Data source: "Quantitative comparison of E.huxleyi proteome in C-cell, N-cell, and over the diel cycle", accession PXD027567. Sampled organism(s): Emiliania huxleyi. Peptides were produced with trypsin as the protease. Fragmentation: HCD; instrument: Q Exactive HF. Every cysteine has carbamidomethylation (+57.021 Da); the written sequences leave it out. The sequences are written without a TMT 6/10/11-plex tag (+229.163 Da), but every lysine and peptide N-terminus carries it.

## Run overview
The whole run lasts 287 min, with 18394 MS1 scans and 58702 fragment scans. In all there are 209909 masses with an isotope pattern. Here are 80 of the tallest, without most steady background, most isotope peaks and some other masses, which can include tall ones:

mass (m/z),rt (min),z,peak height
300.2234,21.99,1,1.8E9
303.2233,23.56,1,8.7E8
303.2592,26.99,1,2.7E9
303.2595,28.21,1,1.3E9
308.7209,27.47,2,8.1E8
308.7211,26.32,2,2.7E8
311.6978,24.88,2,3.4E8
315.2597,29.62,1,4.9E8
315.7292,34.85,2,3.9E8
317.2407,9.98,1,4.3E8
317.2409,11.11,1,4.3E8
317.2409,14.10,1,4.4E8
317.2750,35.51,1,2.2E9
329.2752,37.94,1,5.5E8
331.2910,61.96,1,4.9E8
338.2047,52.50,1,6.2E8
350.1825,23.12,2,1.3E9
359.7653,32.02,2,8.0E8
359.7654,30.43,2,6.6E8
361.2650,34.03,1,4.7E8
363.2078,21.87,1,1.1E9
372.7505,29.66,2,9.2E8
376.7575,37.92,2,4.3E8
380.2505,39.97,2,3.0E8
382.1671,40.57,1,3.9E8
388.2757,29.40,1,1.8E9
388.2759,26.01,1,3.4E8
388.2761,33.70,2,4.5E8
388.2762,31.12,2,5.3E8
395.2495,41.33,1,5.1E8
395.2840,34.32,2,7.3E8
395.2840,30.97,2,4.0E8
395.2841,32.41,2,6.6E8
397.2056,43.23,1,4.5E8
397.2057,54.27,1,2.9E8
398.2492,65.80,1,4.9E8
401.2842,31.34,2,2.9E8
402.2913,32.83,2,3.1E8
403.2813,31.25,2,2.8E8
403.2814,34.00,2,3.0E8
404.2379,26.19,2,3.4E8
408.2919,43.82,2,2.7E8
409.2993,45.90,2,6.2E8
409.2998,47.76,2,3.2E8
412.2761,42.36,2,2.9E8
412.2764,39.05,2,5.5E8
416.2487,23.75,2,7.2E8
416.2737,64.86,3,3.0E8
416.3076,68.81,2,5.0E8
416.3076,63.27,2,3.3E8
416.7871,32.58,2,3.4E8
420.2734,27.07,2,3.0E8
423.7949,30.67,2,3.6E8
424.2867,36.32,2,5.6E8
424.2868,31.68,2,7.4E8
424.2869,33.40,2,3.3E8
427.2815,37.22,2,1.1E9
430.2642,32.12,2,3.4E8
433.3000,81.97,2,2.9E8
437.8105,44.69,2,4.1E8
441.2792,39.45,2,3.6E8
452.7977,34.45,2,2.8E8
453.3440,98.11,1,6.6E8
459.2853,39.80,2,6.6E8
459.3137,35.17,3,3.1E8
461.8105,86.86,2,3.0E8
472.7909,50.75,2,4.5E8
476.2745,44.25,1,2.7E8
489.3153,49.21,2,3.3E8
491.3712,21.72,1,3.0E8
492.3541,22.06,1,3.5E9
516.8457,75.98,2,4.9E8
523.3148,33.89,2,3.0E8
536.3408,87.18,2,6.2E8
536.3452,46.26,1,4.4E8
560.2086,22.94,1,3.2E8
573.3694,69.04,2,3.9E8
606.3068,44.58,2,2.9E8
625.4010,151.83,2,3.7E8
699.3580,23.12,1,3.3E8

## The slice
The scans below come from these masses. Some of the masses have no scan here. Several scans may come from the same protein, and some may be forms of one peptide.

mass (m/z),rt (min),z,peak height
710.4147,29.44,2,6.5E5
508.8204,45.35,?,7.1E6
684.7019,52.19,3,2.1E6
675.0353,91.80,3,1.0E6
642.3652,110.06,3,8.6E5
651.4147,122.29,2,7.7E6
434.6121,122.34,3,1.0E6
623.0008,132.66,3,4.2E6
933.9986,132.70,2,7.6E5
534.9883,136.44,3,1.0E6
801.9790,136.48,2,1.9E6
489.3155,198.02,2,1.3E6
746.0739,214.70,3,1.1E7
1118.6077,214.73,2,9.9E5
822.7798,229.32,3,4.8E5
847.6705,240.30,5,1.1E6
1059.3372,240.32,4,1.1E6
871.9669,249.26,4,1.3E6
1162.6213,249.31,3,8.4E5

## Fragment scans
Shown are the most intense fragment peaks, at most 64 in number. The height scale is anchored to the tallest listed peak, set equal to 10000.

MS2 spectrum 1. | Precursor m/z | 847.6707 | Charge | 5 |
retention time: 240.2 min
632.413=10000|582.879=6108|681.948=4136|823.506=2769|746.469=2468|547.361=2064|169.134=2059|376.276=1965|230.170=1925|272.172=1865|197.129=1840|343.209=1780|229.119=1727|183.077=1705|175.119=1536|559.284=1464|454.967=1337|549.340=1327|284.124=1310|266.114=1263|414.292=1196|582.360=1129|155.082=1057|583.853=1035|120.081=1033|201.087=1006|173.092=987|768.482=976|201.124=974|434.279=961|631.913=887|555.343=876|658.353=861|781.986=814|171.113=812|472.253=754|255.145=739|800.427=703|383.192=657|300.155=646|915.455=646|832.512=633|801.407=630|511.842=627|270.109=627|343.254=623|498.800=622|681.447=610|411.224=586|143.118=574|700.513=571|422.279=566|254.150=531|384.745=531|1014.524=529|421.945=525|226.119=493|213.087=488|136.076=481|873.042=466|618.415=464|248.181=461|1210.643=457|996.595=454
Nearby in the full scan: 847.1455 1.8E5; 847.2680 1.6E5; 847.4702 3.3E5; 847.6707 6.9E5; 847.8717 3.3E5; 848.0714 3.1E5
Proposed peptide: IKPPGAAAVVEATVAESVTEATAVEATPVVDAAVSEAPR as its M+2 isotope, very high
Peaks accounted for:
- 632.413: b9++
- 582.879: b8++
- 681.948: b10++
- 823.506: b13-H2O++
- 746.469: b11++
- 547.361: b7++
- 169.134: internal PV-CO
- 230.170: tag ion
- 272.172: y2+
- 197.129: internal PV
- 343.209: y3+
- 229.119: internal VE
- 183.077: internal EA-H2O
- 175.119: y1+
- 559.284: y5+
- 155.082: internal PG
- 201.087: internal EA
- 173.092: internal AT
- 201.124: internal TV
- 658.353: y6+
- 781.986: b12++
- 171.113: internal AV
- 472.253: y4+
- 255.145: y2-NH3+
- 800.427: y8+
- 300.155: internal VEA
- 915.455: y9+
- 832.512: b13++
- 511.842: b6++
- 343.254: b1+
- 411.224: internal PVVD
- 143.118: internal AV-CO
- 700.513: b2+
- 1014.524: y10+
- 226.119: internal PGA
- 873.042: b14-H2O++
- 1210.643: y12+

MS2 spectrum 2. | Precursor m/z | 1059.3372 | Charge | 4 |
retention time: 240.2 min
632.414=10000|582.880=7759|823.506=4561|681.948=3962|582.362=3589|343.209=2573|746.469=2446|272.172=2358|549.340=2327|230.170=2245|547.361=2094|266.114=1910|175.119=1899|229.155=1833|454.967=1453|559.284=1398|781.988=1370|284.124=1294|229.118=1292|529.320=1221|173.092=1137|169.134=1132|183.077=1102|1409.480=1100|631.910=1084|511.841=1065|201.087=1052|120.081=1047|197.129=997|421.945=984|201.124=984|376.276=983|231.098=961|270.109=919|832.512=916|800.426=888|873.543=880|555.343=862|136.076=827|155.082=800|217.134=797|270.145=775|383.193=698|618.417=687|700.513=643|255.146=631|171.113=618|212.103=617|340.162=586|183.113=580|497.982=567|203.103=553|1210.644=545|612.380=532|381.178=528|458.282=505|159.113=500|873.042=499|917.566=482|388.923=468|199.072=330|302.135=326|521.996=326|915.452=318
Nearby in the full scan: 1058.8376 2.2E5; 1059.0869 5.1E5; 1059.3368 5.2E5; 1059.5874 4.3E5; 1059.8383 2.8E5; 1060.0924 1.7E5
Proposed peptide: IKPPGAAAVVEATVAESVTEATAVEATPVVDAAVSEAPR as its M+2 isotope, high
Peaks accounted for:
- 632.414: b9++
- 582.880: b8++
- 823.506: b13-H2O++
- 681.948: b10++
- 343.209: y3+
- 746.469: b11++
- 272.172: y2+
- 230.170: tag ion
- 547.361: b7++
- 175.119: y1+
- 559.284: y5+
- 781.988: b12++
- 284.124: internal EAT-H2O
- 229.118: internal VE
- 173.092: internal AT
- 169.134: internal PV-CO
- 183.077: internal EA-H2O
- 511.841: b6++
- 201.087: internal EA
- 197.129: internal PV
- 201.124: internal TV
- 231.098: internal TE
- 832.512: b13++
- 800.426: y8+
- 873.543: b14-H2O++ 13C
- 155.082: internal PG
- 270.145: internal ATP
- 700.513: b2+
- 255.146: y2-NH3+
- 171.113: internal AV
- 183.113: internal TV-H2O
- 203.103: internal TE-CO
- 1210.644: y12+
- 873.042: b14-H2O++
- 917.566: b15++
- 302.135: internal EAT
- 915.452: y9+

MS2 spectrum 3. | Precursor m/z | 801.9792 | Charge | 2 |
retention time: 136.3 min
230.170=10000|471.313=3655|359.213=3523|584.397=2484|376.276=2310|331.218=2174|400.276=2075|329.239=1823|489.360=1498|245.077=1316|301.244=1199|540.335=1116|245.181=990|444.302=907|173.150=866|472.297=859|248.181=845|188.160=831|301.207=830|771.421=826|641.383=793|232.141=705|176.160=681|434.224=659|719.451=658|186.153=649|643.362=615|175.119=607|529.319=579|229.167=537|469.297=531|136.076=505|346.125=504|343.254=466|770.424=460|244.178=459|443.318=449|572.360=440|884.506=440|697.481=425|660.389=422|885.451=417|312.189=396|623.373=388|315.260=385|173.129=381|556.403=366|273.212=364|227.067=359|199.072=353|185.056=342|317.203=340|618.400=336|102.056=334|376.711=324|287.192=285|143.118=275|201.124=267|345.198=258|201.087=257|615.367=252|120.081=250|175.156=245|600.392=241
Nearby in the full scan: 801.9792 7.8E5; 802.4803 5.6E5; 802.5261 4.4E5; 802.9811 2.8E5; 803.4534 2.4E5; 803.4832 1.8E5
Proposed peptide: EIGNQITELK, very high
Peaks accounted for:
- 230.170: tag ion
- 359.213: b1+
- 376.276: y1+
- 331.218: a1+
- 489.360: y2+
- 444.302: a2+
- 472.297: b2+
- 771.421: b5+
- 719.451: y4+
- 643.362: b4+
- 529.319: b3+
- 884.506: b6+
- 618.400: y3+
- 102.056: imm(E)
- 615.367: a4+
- 600.392: y3-H2O+

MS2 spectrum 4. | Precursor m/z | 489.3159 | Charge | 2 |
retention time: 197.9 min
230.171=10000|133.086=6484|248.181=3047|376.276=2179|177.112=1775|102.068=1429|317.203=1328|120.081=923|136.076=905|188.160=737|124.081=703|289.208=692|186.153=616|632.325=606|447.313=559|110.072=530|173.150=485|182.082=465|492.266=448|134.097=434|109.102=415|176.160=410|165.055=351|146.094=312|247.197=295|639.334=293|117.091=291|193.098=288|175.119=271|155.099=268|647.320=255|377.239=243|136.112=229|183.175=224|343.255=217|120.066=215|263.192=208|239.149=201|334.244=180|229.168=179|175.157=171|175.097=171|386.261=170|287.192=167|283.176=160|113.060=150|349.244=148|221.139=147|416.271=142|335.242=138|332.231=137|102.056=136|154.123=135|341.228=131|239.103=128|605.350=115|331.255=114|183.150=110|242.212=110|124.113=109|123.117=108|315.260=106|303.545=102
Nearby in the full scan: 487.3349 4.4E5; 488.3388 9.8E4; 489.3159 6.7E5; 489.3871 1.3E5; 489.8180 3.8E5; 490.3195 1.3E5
Proposed peptide: unassigned

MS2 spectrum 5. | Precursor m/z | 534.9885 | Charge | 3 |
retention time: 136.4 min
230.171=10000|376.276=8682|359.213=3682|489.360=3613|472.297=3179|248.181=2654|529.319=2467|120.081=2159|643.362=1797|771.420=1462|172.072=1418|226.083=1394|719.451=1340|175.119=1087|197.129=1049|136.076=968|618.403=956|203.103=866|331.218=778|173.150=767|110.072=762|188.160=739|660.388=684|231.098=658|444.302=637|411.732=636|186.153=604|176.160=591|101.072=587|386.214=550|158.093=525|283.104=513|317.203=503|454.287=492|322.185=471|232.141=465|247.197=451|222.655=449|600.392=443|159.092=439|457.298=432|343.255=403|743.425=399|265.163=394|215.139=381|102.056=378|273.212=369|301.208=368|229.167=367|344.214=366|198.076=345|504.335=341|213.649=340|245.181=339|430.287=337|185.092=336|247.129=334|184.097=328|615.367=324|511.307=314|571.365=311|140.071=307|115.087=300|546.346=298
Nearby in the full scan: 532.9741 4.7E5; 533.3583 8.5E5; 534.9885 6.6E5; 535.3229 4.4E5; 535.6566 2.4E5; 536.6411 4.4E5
The same neutral mass as scan 3, at another charge and at about the same time. Recurring here: that scan's b2+, b3+, b4+, b5+, y1+, y2+, y3+ and y4+.
Proposed peptide: EIGNQITELK, very high
Peaks accounted for:
- 230.171: tag ion
- 376.276: y1+
- 359.213: b1+
- 489.360: y2+
- 472.297: b2+
- 529.319: b3+
- 643.362: b4+
- 771.420: b5+
- 172.072: internal GN
- 719.451: y4+
- 197.129: internal IT-H2O
- 618.403: y3+
- 203.103: internal TE-CO
- 331.218: a1+
- 231.098: internal TE
- 444.302: a2+
- 101.072: imm(Q)
- 454.287: b2-H2O+
- 600.392: y3-H2O+
- 743.425: a5+
- 215.139: internal IT
- 102.056: imm(E)
- 245.181: y2++
- 615.367: a4+
- 511.307: b3-H2O+

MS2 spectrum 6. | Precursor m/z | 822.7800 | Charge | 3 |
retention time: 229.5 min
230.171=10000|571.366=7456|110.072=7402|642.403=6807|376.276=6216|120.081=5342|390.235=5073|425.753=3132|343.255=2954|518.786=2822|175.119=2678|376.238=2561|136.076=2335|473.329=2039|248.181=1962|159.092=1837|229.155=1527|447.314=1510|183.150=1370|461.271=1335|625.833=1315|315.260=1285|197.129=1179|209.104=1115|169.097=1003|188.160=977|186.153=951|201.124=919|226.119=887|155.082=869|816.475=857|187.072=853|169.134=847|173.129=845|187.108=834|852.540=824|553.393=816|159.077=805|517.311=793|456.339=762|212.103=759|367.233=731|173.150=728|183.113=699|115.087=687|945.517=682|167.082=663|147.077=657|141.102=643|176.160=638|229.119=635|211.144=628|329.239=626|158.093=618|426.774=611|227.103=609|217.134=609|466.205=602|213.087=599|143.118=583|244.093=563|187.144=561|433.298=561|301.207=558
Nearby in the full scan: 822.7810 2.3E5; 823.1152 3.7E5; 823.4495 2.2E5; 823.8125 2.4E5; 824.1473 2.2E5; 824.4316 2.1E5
Proposed peptide: LIDAHAADVDASLEWLGATLR, very high
Peaks accounted for:
- 230.171: tag ion
- 571.366: b3+
- 110.072: imm(H)
- 642.403: b4+
- 390.235: b5++
- 425.753: b6++
- 343.255: b1+
- 518.786: b8++
- 175.119: y1+
- 159.092: imm(W)
- 461.271: b7++
- 625.833: b10++
- 315.260: a1+
- 209.104: internal AH
- 201.124: internal SL
- 816.475: y7+
- 187.072: internal DA
- 173.129: internal SL-CO
- 159.077: internal AS
- 517.311: y5+
- 456.339: b2+
- 183.113: internal SL-H2O
- 945.517: y8+
- 229.119: internal ID
- 158.093: y1-NH3+

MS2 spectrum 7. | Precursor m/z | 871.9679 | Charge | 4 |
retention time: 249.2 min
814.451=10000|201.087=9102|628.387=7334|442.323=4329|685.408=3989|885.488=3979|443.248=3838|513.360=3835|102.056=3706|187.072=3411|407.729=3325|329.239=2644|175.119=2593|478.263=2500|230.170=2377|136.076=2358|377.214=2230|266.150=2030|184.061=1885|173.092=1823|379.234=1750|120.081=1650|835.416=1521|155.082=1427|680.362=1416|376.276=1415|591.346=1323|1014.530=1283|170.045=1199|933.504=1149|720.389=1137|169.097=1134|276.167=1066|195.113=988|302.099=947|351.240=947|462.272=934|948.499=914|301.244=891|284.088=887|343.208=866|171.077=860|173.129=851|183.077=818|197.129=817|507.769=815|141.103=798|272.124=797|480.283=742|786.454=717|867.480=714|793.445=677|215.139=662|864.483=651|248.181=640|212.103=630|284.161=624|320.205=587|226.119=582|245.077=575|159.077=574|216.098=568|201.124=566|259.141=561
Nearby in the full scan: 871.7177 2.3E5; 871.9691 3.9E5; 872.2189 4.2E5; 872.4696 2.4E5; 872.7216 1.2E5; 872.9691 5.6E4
Proposed peptide: VLADGEAEAAPPALTAELASLTSQIDELTTTR as its M+1 isotope, very high
Peaks accounted for:
- 814.451: b6+
- 201.087: internal EA
- 628.387: b4+
- 442.323: b2+
- 685.408: b5+
- 885.488: b7+
- 513.360: b3+
- 102.056: imm(E)
- 187.072: internal AD
- 329.239: b1+
- 175.119: y1+
- 478.263: y4+
- 230.170: tag ion
- 377.214: y3+
- 266.150: internal APP
- 173.092: internal TA
- 379.234: internal PPAL
- 835.416: y7+
- 155.082: internal TA-H2O
- 680.362: y12-H2O++
- 591.346: y5+
- 1014.530: b8+
- 720.389: y6+
- 169.097: internal AP
- 276.167: y2+
- 195.113: internal PP
- 302.099: internal DGE
- 948.499: y8+
- 301.244: a1+
- 284.088: internal DGE-H2O
- 173.129: internal SL-CO
- 183.077: internal EA-H2O
- 197.129: internal LT-H2O
- 141.103: internal AP-CO
- 272.124: internal AEA
- 480.283: internal PPALT
- 786.454: a6+
- 867.480: b7-H2O+
- 215.139: internal LT
- 245.077: internal DE
- 159.077: internal AS
- 216.098: internal SQ
- 201.124: internal SL
- 259.141: y2-NH3+

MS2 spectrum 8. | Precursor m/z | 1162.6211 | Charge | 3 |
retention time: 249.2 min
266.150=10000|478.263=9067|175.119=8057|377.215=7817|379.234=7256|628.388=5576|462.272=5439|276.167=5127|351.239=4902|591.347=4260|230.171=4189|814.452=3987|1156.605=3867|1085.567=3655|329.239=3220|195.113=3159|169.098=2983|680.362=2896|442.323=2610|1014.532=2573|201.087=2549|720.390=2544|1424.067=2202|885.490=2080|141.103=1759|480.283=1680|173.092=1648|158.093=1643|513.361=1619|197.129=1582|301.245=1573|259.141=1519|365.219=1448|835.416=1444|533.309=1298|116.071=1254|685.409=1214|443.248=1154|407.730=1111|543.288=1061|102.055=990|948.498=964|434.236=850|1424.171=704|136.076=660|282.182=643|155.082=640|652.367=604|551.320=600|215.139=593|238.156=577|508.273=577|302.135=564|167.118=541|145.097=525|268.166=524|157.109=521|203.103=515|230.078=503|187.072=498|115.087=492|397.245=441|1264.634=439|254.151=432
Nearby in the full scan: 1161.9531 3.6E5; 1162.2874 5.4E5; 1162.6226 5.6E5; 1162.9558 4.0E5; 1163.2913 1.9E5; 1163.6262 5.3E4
Proposed peptide: VLADGEAEAAPPALTAELASLTSQIDELTTTR as its M+2 isotope, very high
Peaks accounted for:
- 266.150: internal APP
- 478.263: y4+
- 175.119: y1+
- 377.215: y3+
- 379.234: internal PPAL
- 628.388: b4+
- 276.167: y2+
- 591.347: y5+
- 230.171: tag ion
- 814.452: b6+
- 1156.605: b10+
- 1085.567: b9+
- 329.239: b1+
- 195.113: internal PP
- 169.098: internal AP
- 680.362: y12-H2O++
- 442.323: b2+
- 1014.532: b8+
- 201.087: internal EA
- 720.390: y6+
- 885.490: b7+
- 141.103: internal AP-CO
- 480.283: internal PPALT
- 173.092: internal TA
- 158.093: y1-NH3+
- 513.361: b3+
- 197.129: internal LT-H2O
- 301.245: a1+
- 259.141: y2-NH3+
- 835.416: y7+
- 685.409: b5+
- 102.055: imm(E)
- 948.498: y8+
- 282.182: internal PAL
- 155.082: internal TA-H2O
- 551.320: internal PPALTA
- 215.139: internal LT
- 302.135: internal TAE
- 167.118: internal PP-CO
- 145.097: internal TA-CO
- 157.109: y1-H2O+
- 203.103: internal TT
- 187.072: internal AD
- 1264.634: y11+

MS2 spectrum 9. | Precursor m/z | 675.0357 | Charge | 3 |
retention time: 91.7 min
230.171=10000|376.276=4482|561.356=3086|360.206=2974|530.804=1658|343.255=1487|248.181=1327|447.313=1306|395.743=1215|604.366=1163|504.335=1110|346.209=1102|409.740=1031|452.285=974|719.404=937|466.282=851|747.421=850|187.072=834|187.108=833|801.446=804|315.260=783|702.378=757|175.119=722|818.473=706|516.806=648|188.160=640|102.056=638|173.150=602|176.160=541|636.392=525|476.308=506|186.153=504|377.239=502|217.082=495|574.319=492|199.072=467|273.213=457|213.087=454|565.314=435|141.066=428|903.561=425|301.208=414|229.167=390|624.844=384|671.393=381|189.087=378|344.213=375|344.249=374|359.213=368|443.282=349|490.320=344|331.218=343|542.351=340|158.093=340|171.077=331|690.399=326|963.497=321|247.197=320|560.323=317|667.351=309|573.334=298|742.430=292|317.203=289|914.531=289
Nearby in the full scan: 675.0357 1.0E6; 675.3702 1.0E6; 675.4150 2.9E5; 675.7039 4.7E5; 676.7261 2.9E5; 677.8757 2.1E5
Proposed peptide: RFGEVIESEGEGGAK, very high
Peaks accounted for:
- 230.171: tag ion
- 376.276: y1+
- 561.356: y4+
- 360.206: b4++
- 530.804: b7++
- 447.313: y2+
- 504.335: y3+
- 409.740: b5++
- 719.404: b4+
- 466.282: b6++
- 747.421: y6+
- 801.446: b5-NH3+
- 702.378: b4-NH3+
- 818.473: b5+
- 102.056: imm(E)
- 574.319: b8++
- 565.314: b8-H2O++
- 690.399: y5+
- 963.497: y8+
- 667.351: b10++
- 573.334: b3-NH3+
- 914.531: b6-NH3+

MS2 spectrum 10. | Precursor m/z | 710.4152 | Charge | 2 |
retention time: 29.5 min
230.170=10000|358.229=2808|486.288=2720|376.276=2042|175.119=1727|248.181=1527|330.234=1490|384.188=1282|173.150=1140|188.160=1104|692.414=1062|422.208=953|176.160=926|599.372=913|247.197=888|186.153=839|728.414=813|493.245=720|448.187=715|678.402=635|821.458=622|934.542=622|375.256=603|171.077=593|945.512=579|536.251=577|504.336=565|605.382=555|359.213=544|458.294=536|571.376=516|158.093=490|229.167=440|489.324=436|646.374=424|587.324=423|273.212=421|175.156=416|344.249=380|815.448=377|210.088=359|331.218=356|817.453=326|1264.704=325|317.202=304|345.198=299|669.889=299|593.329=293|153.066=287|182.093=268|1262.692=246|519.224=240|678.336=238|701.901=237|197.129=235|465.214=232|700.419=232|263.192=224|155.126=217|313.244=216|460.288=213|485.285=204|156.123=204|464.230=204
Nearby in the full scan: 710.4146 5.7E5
Proposed peptide: QQIESTQK, very high
Peaks accounted for:
- 230.170: tag ion
- 358.229: b1+
- 486.288: b2+
- 376.276: y1+
- 330.234: a1+
- 692.414: y4+
- 599.372: b3+
- 728.414: b4+
- 821.458: y5+
- 934.542: y6+
- 504.336: y2+
- 605.382: y3+
- 458.294: a2+
- 571.376: a3+
- 815.448: b5+
- 701.901: p-NH3++
- 700.419: a4+

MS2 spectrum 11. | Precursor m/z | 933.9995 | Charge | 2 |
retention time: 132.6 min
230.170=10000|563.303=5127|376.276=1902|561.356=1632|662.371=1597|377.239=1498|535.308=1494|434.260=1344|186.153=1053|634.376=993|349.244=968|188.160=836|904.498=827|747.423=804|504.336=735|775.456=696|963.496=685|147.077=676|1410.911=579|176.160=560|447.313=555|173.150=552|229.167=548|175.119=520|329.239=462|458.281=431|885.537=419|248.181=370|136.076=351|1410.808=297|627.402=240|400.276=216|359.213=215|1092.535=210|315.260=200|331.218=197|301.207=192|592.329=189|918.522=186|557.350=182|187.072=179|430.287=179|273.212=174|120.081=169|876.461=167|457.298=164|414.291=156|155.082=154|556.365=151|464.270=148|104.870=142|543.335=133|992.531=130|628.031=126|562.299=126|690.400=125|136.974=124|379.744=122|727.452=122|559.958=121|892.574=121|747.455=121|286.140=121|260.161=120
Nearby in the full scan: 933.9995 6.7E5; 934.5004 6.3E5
Against scan 9, the neutral mass is about 156.10 Da lighter. Recurring here: that scan's y1+, y2+, y3+, y4+, y5+, y6+ and y8+. Shifted by that mass: that scan's b4+ to 563.303 (b3+ here), b5+ to 662.371 (b4+ here).
Proposed peptide: FGEVIESEGEGGAK, very high
Peaks accounted for:
- 230.170: tag ion
- 563.303: b3+
- 376.276: y1+
- 561.356: y4+
- 662.371: b4+
- 377.239: b1+
- 535.308: a3+
- 434.260: b2+
- 634.376: a4+
- 349.244: a1+
- 904.498: b6+
- 747.423: y6+
- 504.336: y3+
- 775.456: b5+
- 963.496: y8+
- 447.313: y2+
- 1092.535: y9+
- 187.072: internal GE
- 430.287: y2-NH3+
- 120.081: imm(F)
- 876.461: y7+
- 690.400: y5+
- 286.140: internal GEV

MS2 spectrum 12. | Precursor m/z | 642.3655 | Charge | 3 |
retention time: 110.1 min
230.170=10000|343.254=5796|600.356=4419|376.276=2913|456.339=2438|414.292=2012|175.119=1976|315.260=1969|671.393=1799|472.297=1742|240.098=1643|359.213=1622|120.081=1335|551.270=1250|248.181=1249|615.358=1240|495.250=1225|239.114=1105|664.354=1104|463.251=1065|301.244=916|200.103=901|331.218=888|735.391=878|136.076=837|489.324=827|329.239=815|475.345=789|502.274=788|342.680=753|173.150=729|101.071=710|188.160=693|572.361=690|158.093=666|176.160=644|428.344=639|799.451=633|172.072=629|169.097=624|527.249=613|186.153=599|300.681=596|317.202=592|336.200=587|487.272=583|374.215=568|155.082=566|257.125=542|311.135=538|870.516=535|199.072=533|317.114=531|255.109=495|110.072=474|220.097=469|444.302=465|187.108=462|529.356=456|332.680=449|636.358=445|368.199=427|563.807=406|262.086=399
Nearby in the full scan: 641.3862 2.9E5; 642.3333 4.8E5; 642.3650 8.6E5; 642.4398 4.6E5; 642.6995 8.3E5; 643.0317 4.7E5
Proposed peptide: ELQAQQQAALLQQAR, very high
Peaks accounted for:
- 230.170: tag ion
- 600.356: b3+
- 175.119: y1+
- 671.393: b4+
- 472.297: b2+
- 359.213: b1+
- 615.358: y5+
- 331.218: a1+
- 502.274: y4+
- 101.071: imm(Q)
- 572.361: a3+
- 158.093: y1-NH3+
- 799.451: b5+
- 374.215: y3+
- 870.516: y8+
- 444.302: a2+
- 636.358: p-H2O+++

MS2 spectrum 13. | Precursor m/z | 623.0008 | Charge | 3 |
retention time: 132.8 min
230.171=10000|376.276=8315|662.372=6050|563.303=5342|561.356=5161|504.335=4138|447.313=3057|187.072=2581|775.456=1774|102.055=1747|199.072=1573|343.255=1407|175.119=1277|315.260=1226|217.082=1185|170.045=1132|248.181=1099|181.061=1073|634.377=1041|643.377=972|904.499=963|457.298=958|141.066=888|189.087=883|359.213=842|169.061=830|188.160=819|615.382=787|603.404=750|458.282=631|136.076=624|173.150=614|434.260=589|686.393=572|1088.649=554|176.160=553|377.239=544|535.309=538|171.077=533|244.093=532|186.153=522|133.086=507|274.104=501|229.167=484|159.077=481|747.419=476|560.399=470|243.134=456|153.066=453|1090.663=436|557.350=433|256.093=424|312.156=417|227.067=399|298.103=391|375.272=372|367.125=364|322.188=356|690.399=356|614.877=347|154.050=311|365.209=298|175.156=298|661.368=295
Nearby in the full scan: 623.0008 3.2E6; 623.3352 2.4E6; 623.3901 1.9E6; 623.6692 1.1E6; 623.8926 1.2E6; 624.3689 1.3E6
The same neutral mass as scan 11, at another charge and at about the same time. The peaks in common include scan 11's b5+, b6+, y1+, y2+, y3+, y4+, y5+ and y6+.
Proposed peptide: FGEVIESEGEGGAK, very high
Peaks accounted for:
- 230.171: tag ion
- 376.276: y1+
- 662.372: b4+
- 563.303: b3+
- 561.356: y4+
- 504.335: y3+
- 447.313: y2+
- 187.072: internal GE
- 775.456: b5+
- 102.055: imm(E)
- 199.072: internal ES-H2O
- 217.082: internal ES
- 634.377: a4+
- 904.499: b6+
- 189.087: internal ES-CO
- 169.061: internal GE-H2O
- 434.260: b2+
- 377.239: b1+
- 535.309: a3+
- 244.093: internal GEG
- 274.104: internal SEG
- 159.077: internal GE-CO
- 747.419: y6+
- 243.134: internal IE
- 256.093: internal SEG-H2O
- 690.399: y5+
- 365.209: y6-H2O++

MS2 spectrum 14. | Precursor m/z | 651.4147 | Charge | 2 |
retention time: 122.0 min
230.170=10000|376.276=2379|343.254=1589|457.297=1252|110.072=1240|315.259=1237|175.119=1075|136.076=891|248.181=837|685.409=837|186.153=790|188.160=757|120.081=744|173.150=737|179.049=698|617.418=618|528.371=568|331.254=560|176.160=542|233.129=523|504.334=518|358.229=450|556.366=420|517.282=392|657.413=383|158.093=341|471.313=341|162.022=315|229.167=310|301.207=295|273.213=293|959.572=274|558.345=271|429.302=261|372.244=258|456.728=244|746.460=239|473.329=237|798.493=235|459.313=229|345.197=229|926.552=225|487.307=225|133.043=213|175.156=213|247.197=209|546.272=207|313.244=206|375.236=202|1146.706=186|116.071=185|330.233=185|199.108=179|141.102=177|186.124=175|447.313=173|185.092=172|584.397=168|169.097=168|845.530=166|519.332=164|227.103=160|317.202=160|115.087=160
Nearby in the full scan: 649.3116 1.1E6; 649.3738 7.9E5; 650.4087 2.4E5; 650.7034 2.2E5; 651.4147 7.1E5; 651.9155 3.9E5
Proposed peptide: LNVELQK, very high
Peaks accounted for:
- 230.170: tag ion
- 376.276: y1+
- 343.254: b1+
- 457.297: b2+
- 315.259: a1+
- 685.409: b4+
- 617.418: y3+
- 528.371: a3+
- 504.334: y2+
- 556.366: b3+
- 657.413: a4+
- 959.572: y6+
- 429.302: a2+
- 746.460: y4+
- 798.493: b5+
- 926.552: b6+
- 487.307: y2-NH3+
- 845.530: y5+

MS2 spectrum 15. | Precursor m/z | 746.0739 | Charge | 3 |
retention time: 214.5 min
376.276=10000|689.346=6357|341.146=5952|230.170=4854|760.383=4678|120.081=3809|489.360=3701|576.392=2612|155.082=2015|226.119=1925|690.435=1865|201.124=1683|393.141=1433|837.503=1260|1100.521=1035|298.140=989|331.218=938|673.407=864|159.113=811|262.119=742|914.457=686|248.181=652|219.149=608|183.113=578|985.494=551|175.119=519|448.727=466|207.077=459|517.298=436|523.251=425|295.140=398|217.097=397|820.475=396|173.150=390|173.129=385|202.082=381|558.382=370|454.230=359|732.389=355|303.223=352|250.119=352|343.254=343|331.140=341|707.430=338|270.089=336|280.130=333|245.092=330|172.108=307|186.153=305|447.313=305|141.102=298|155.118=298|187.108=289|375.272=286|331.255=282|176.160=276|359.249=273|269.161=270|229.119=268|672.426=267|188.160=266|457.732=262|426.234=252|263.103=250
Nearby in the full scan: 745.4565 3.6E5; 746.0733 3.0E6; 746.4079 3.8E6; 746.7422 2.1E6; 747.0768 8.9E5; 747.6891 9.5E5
Proposed peptide: TWGDAPGADLSVFNSLK, very high
Peaks accounted for:
- 376.276: y1+
- 689.346: b4+
- 341.146: internal GDAP
- 230.170: tag ion
- 760.383: b5+
- 120.081: imm(F)
- 489.360: y2+
- 576.392: y3+
- 155.082: internal PG
- 226.119: internal APG
- 690.435: y4+
- 201.124: internal LS
- 837.503: y5+
- 1100.521: b9+
- 331.218: b1+
- 673.407: y4-NH3+
- 159.113: internal SV-CO
- 262.119: internal FN
- 914.457: b7+
- 183.113: internal LS-H2O
- 985.494: b8+
- 517.298: b2+
- 820.475: y5-NH3+
- 173.129: internal LS-CO
- 202.082: internal NS
- 558.382: y3-H2O+
- 454.230: internal PGADL
- 732.389: a5+
- 303.223: a1+
- 187.108: internal SV
- 359.249: y1-NH3+
- 229.119: internal DL
- 672.426: y4-H2O+

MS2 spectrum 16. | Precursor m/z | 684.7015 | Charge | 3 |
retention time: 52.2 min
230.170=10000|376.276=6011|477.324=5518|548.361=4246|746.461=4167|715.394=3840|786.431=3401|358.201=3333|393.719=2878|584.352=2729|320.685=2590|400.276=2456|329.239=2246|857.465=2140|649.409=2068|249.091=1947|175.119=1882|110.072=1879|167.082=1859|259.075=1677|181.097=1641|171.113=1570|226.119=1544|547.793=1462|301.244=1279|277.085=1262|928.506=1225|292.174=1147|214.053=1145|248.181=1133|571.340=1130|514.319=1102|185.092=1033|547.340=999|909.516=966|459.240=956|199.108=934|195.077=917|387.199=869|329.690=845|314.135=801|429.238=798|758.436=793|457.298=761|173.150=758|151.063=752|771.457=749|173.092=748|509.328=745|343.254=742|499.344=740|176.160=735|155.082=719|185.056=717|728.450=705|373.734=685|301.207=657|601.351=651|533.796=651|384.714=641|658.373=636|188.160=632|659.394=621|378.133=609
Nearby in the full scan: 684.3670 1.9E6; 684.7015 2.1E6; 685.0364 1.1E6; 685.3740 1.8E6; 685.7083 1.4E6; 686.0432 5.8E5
Proposed peptide: VAGGSGGAAATM(ox)EPTATK as its M+1 isotope, very high
Peaks accounted for:
- 230.170: tag ion
- 376.276: y1+
- 477.324: y2+
- 548.361: y3+
- 746.461: y5+
- 715.394: b7+
- 786.431: b8+
- 400.276: b2+
- 329.239: b1+
- 857.465: b9+
- 649.409: y4+
- 249.091: internal TM(ox)
- 259.075: internal M(ox)E-H2O
- 181.097: internal PT-H2O
- 171.113: internal PT-CO
- 301.244: a1+
- 277.085: internal M(ox)E
- 928.506: b10+
- 514.319: b4+
- 199.108: internal PT
- 758.436: a8+
- 457.298: b3+
- 173.092: internal AT
- 155.082: internal AT-H2O
- 728.450: y5-H2O+
- 373.734: y5++
- 601.351: b5+
- 658.373: b6+
- 378.133: internal TM(ox)E

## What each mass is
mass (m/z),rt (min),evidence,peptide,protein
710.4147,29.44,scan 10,QQIESTQK,Membrane insertase YidC/Oxa/ALB C-terminal domain-containing protein (R1B4G1)
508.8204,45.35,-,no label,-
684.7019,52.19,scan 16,VAGGSGGAAATM(ox)EPTATK as its M+1 isotope,Membrane insertase YidC/Oxa/ALB C-terminal domain-containing protein (R1B4G1)
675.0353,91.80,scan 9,RFGEVIESEGEGGAK,Membrane insertase YidC/Oxa/ALB C-terminal domain-containing protein (R1B4G1)
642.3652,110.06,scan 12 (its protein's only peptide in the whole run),ELQAQQQAALLQQAR,Uncharacterized protein (R1ED14) (rests on one peptide)
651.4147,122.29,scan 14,LNVELQK,Membrane insertase YidC/Oxa/ALB C-terminal domain-containing protein (R1B4G1)
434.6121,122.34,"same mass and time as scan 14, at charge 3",LNVELQK,Membrane insertase YidC/Oxa/ALB C-terminal domain-containing protein (R1B4G1)
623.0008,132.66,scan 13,FGEVIESEGEGGAK,Membrane insertase YidC/Oxa/ALB C-terminal domain-containing protein (R1B4G1)
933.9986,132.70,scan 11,FGEVIESEGEGGAK,Membrane insertase YidC/Oxa/ALB C-terminal domain-containing protein (R1B4G1)
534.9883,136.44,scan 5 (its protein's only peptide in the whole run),EIGNQITELK,DUF4079 domain-containing protein (R1CWY1) (rests on one peptide)
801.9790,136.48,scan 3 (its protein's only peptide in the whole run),EIGNQITELK,DUF4079 domain-containing protein (R1CWY1) (rests on one peptide)
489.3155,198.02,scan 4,no label,-
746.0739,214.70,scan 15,TWGDAPGADLSVFNSLK,Light harvesting protein (R1DB89)
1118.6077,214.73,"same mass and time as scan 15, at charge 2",TWGDAPGADLSVFNSLK,Light harvesting protein (R1DB89)
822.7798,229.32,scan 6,LIDAHAADVDASLEWLGATLR,Light harvesting protein (R1DB89)
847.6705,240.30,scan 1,IKPPGAAAVVEATVAESVTEATAVEATPVVDAAVSEAPR as its M+2 isotope,Membrane insertase YidC/Oxa/ALB C-terminal domain-containing protein (R1B4G1)
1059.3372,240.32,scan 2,IKPPGAAAVVEATVAESVTEATAVEATPVVDAAVSEAPR as its M+2 isotope,Membrane insertase YidC/Oxa/ALB C-terminal domain-containing protein (R1B4G1)
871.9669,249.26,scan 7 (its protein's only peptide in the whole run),VLADGEAEAAPPALTAELASLTSQIDELTTTR as its M+1 isotope,DUF4079 domain-containing protein (R1CWY1) (rests on one peptide)
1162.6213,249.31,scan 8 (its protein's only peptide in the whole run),VLADGEAEAAPPALTAELASLTSQIDELTTTR as its M+2 isotope,DUF4079 domain-containing protein (R1CWY1) (rests on one peptide)

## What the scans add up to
- Scans 1, 2, 9, 10, 11, 13, 14 and 16: 6 peptides of Membrane insertase YidC/Oxa/ALB C-terminal domain-containing protein (EMIHUDRAFT_417253, R1B4G1). These scans cover residues 135-142, 165-171, 333-350, 356-370 and 373-411 of its 423 residues.
- Scans 3, 5, 7 and 8: 2 peptides of DUF4079 domain-containing protein (EMIHUDRAFT_415582, R1CWY1). These scans cover residues 107-116 and 128-159 of its 269 residues.
- Scans 6 and 15: 2 peptides of Light harvesting protein (Lhcf46_1, R1DB89). These scans cover residues 42-62 and 68-84 of its 299 residues.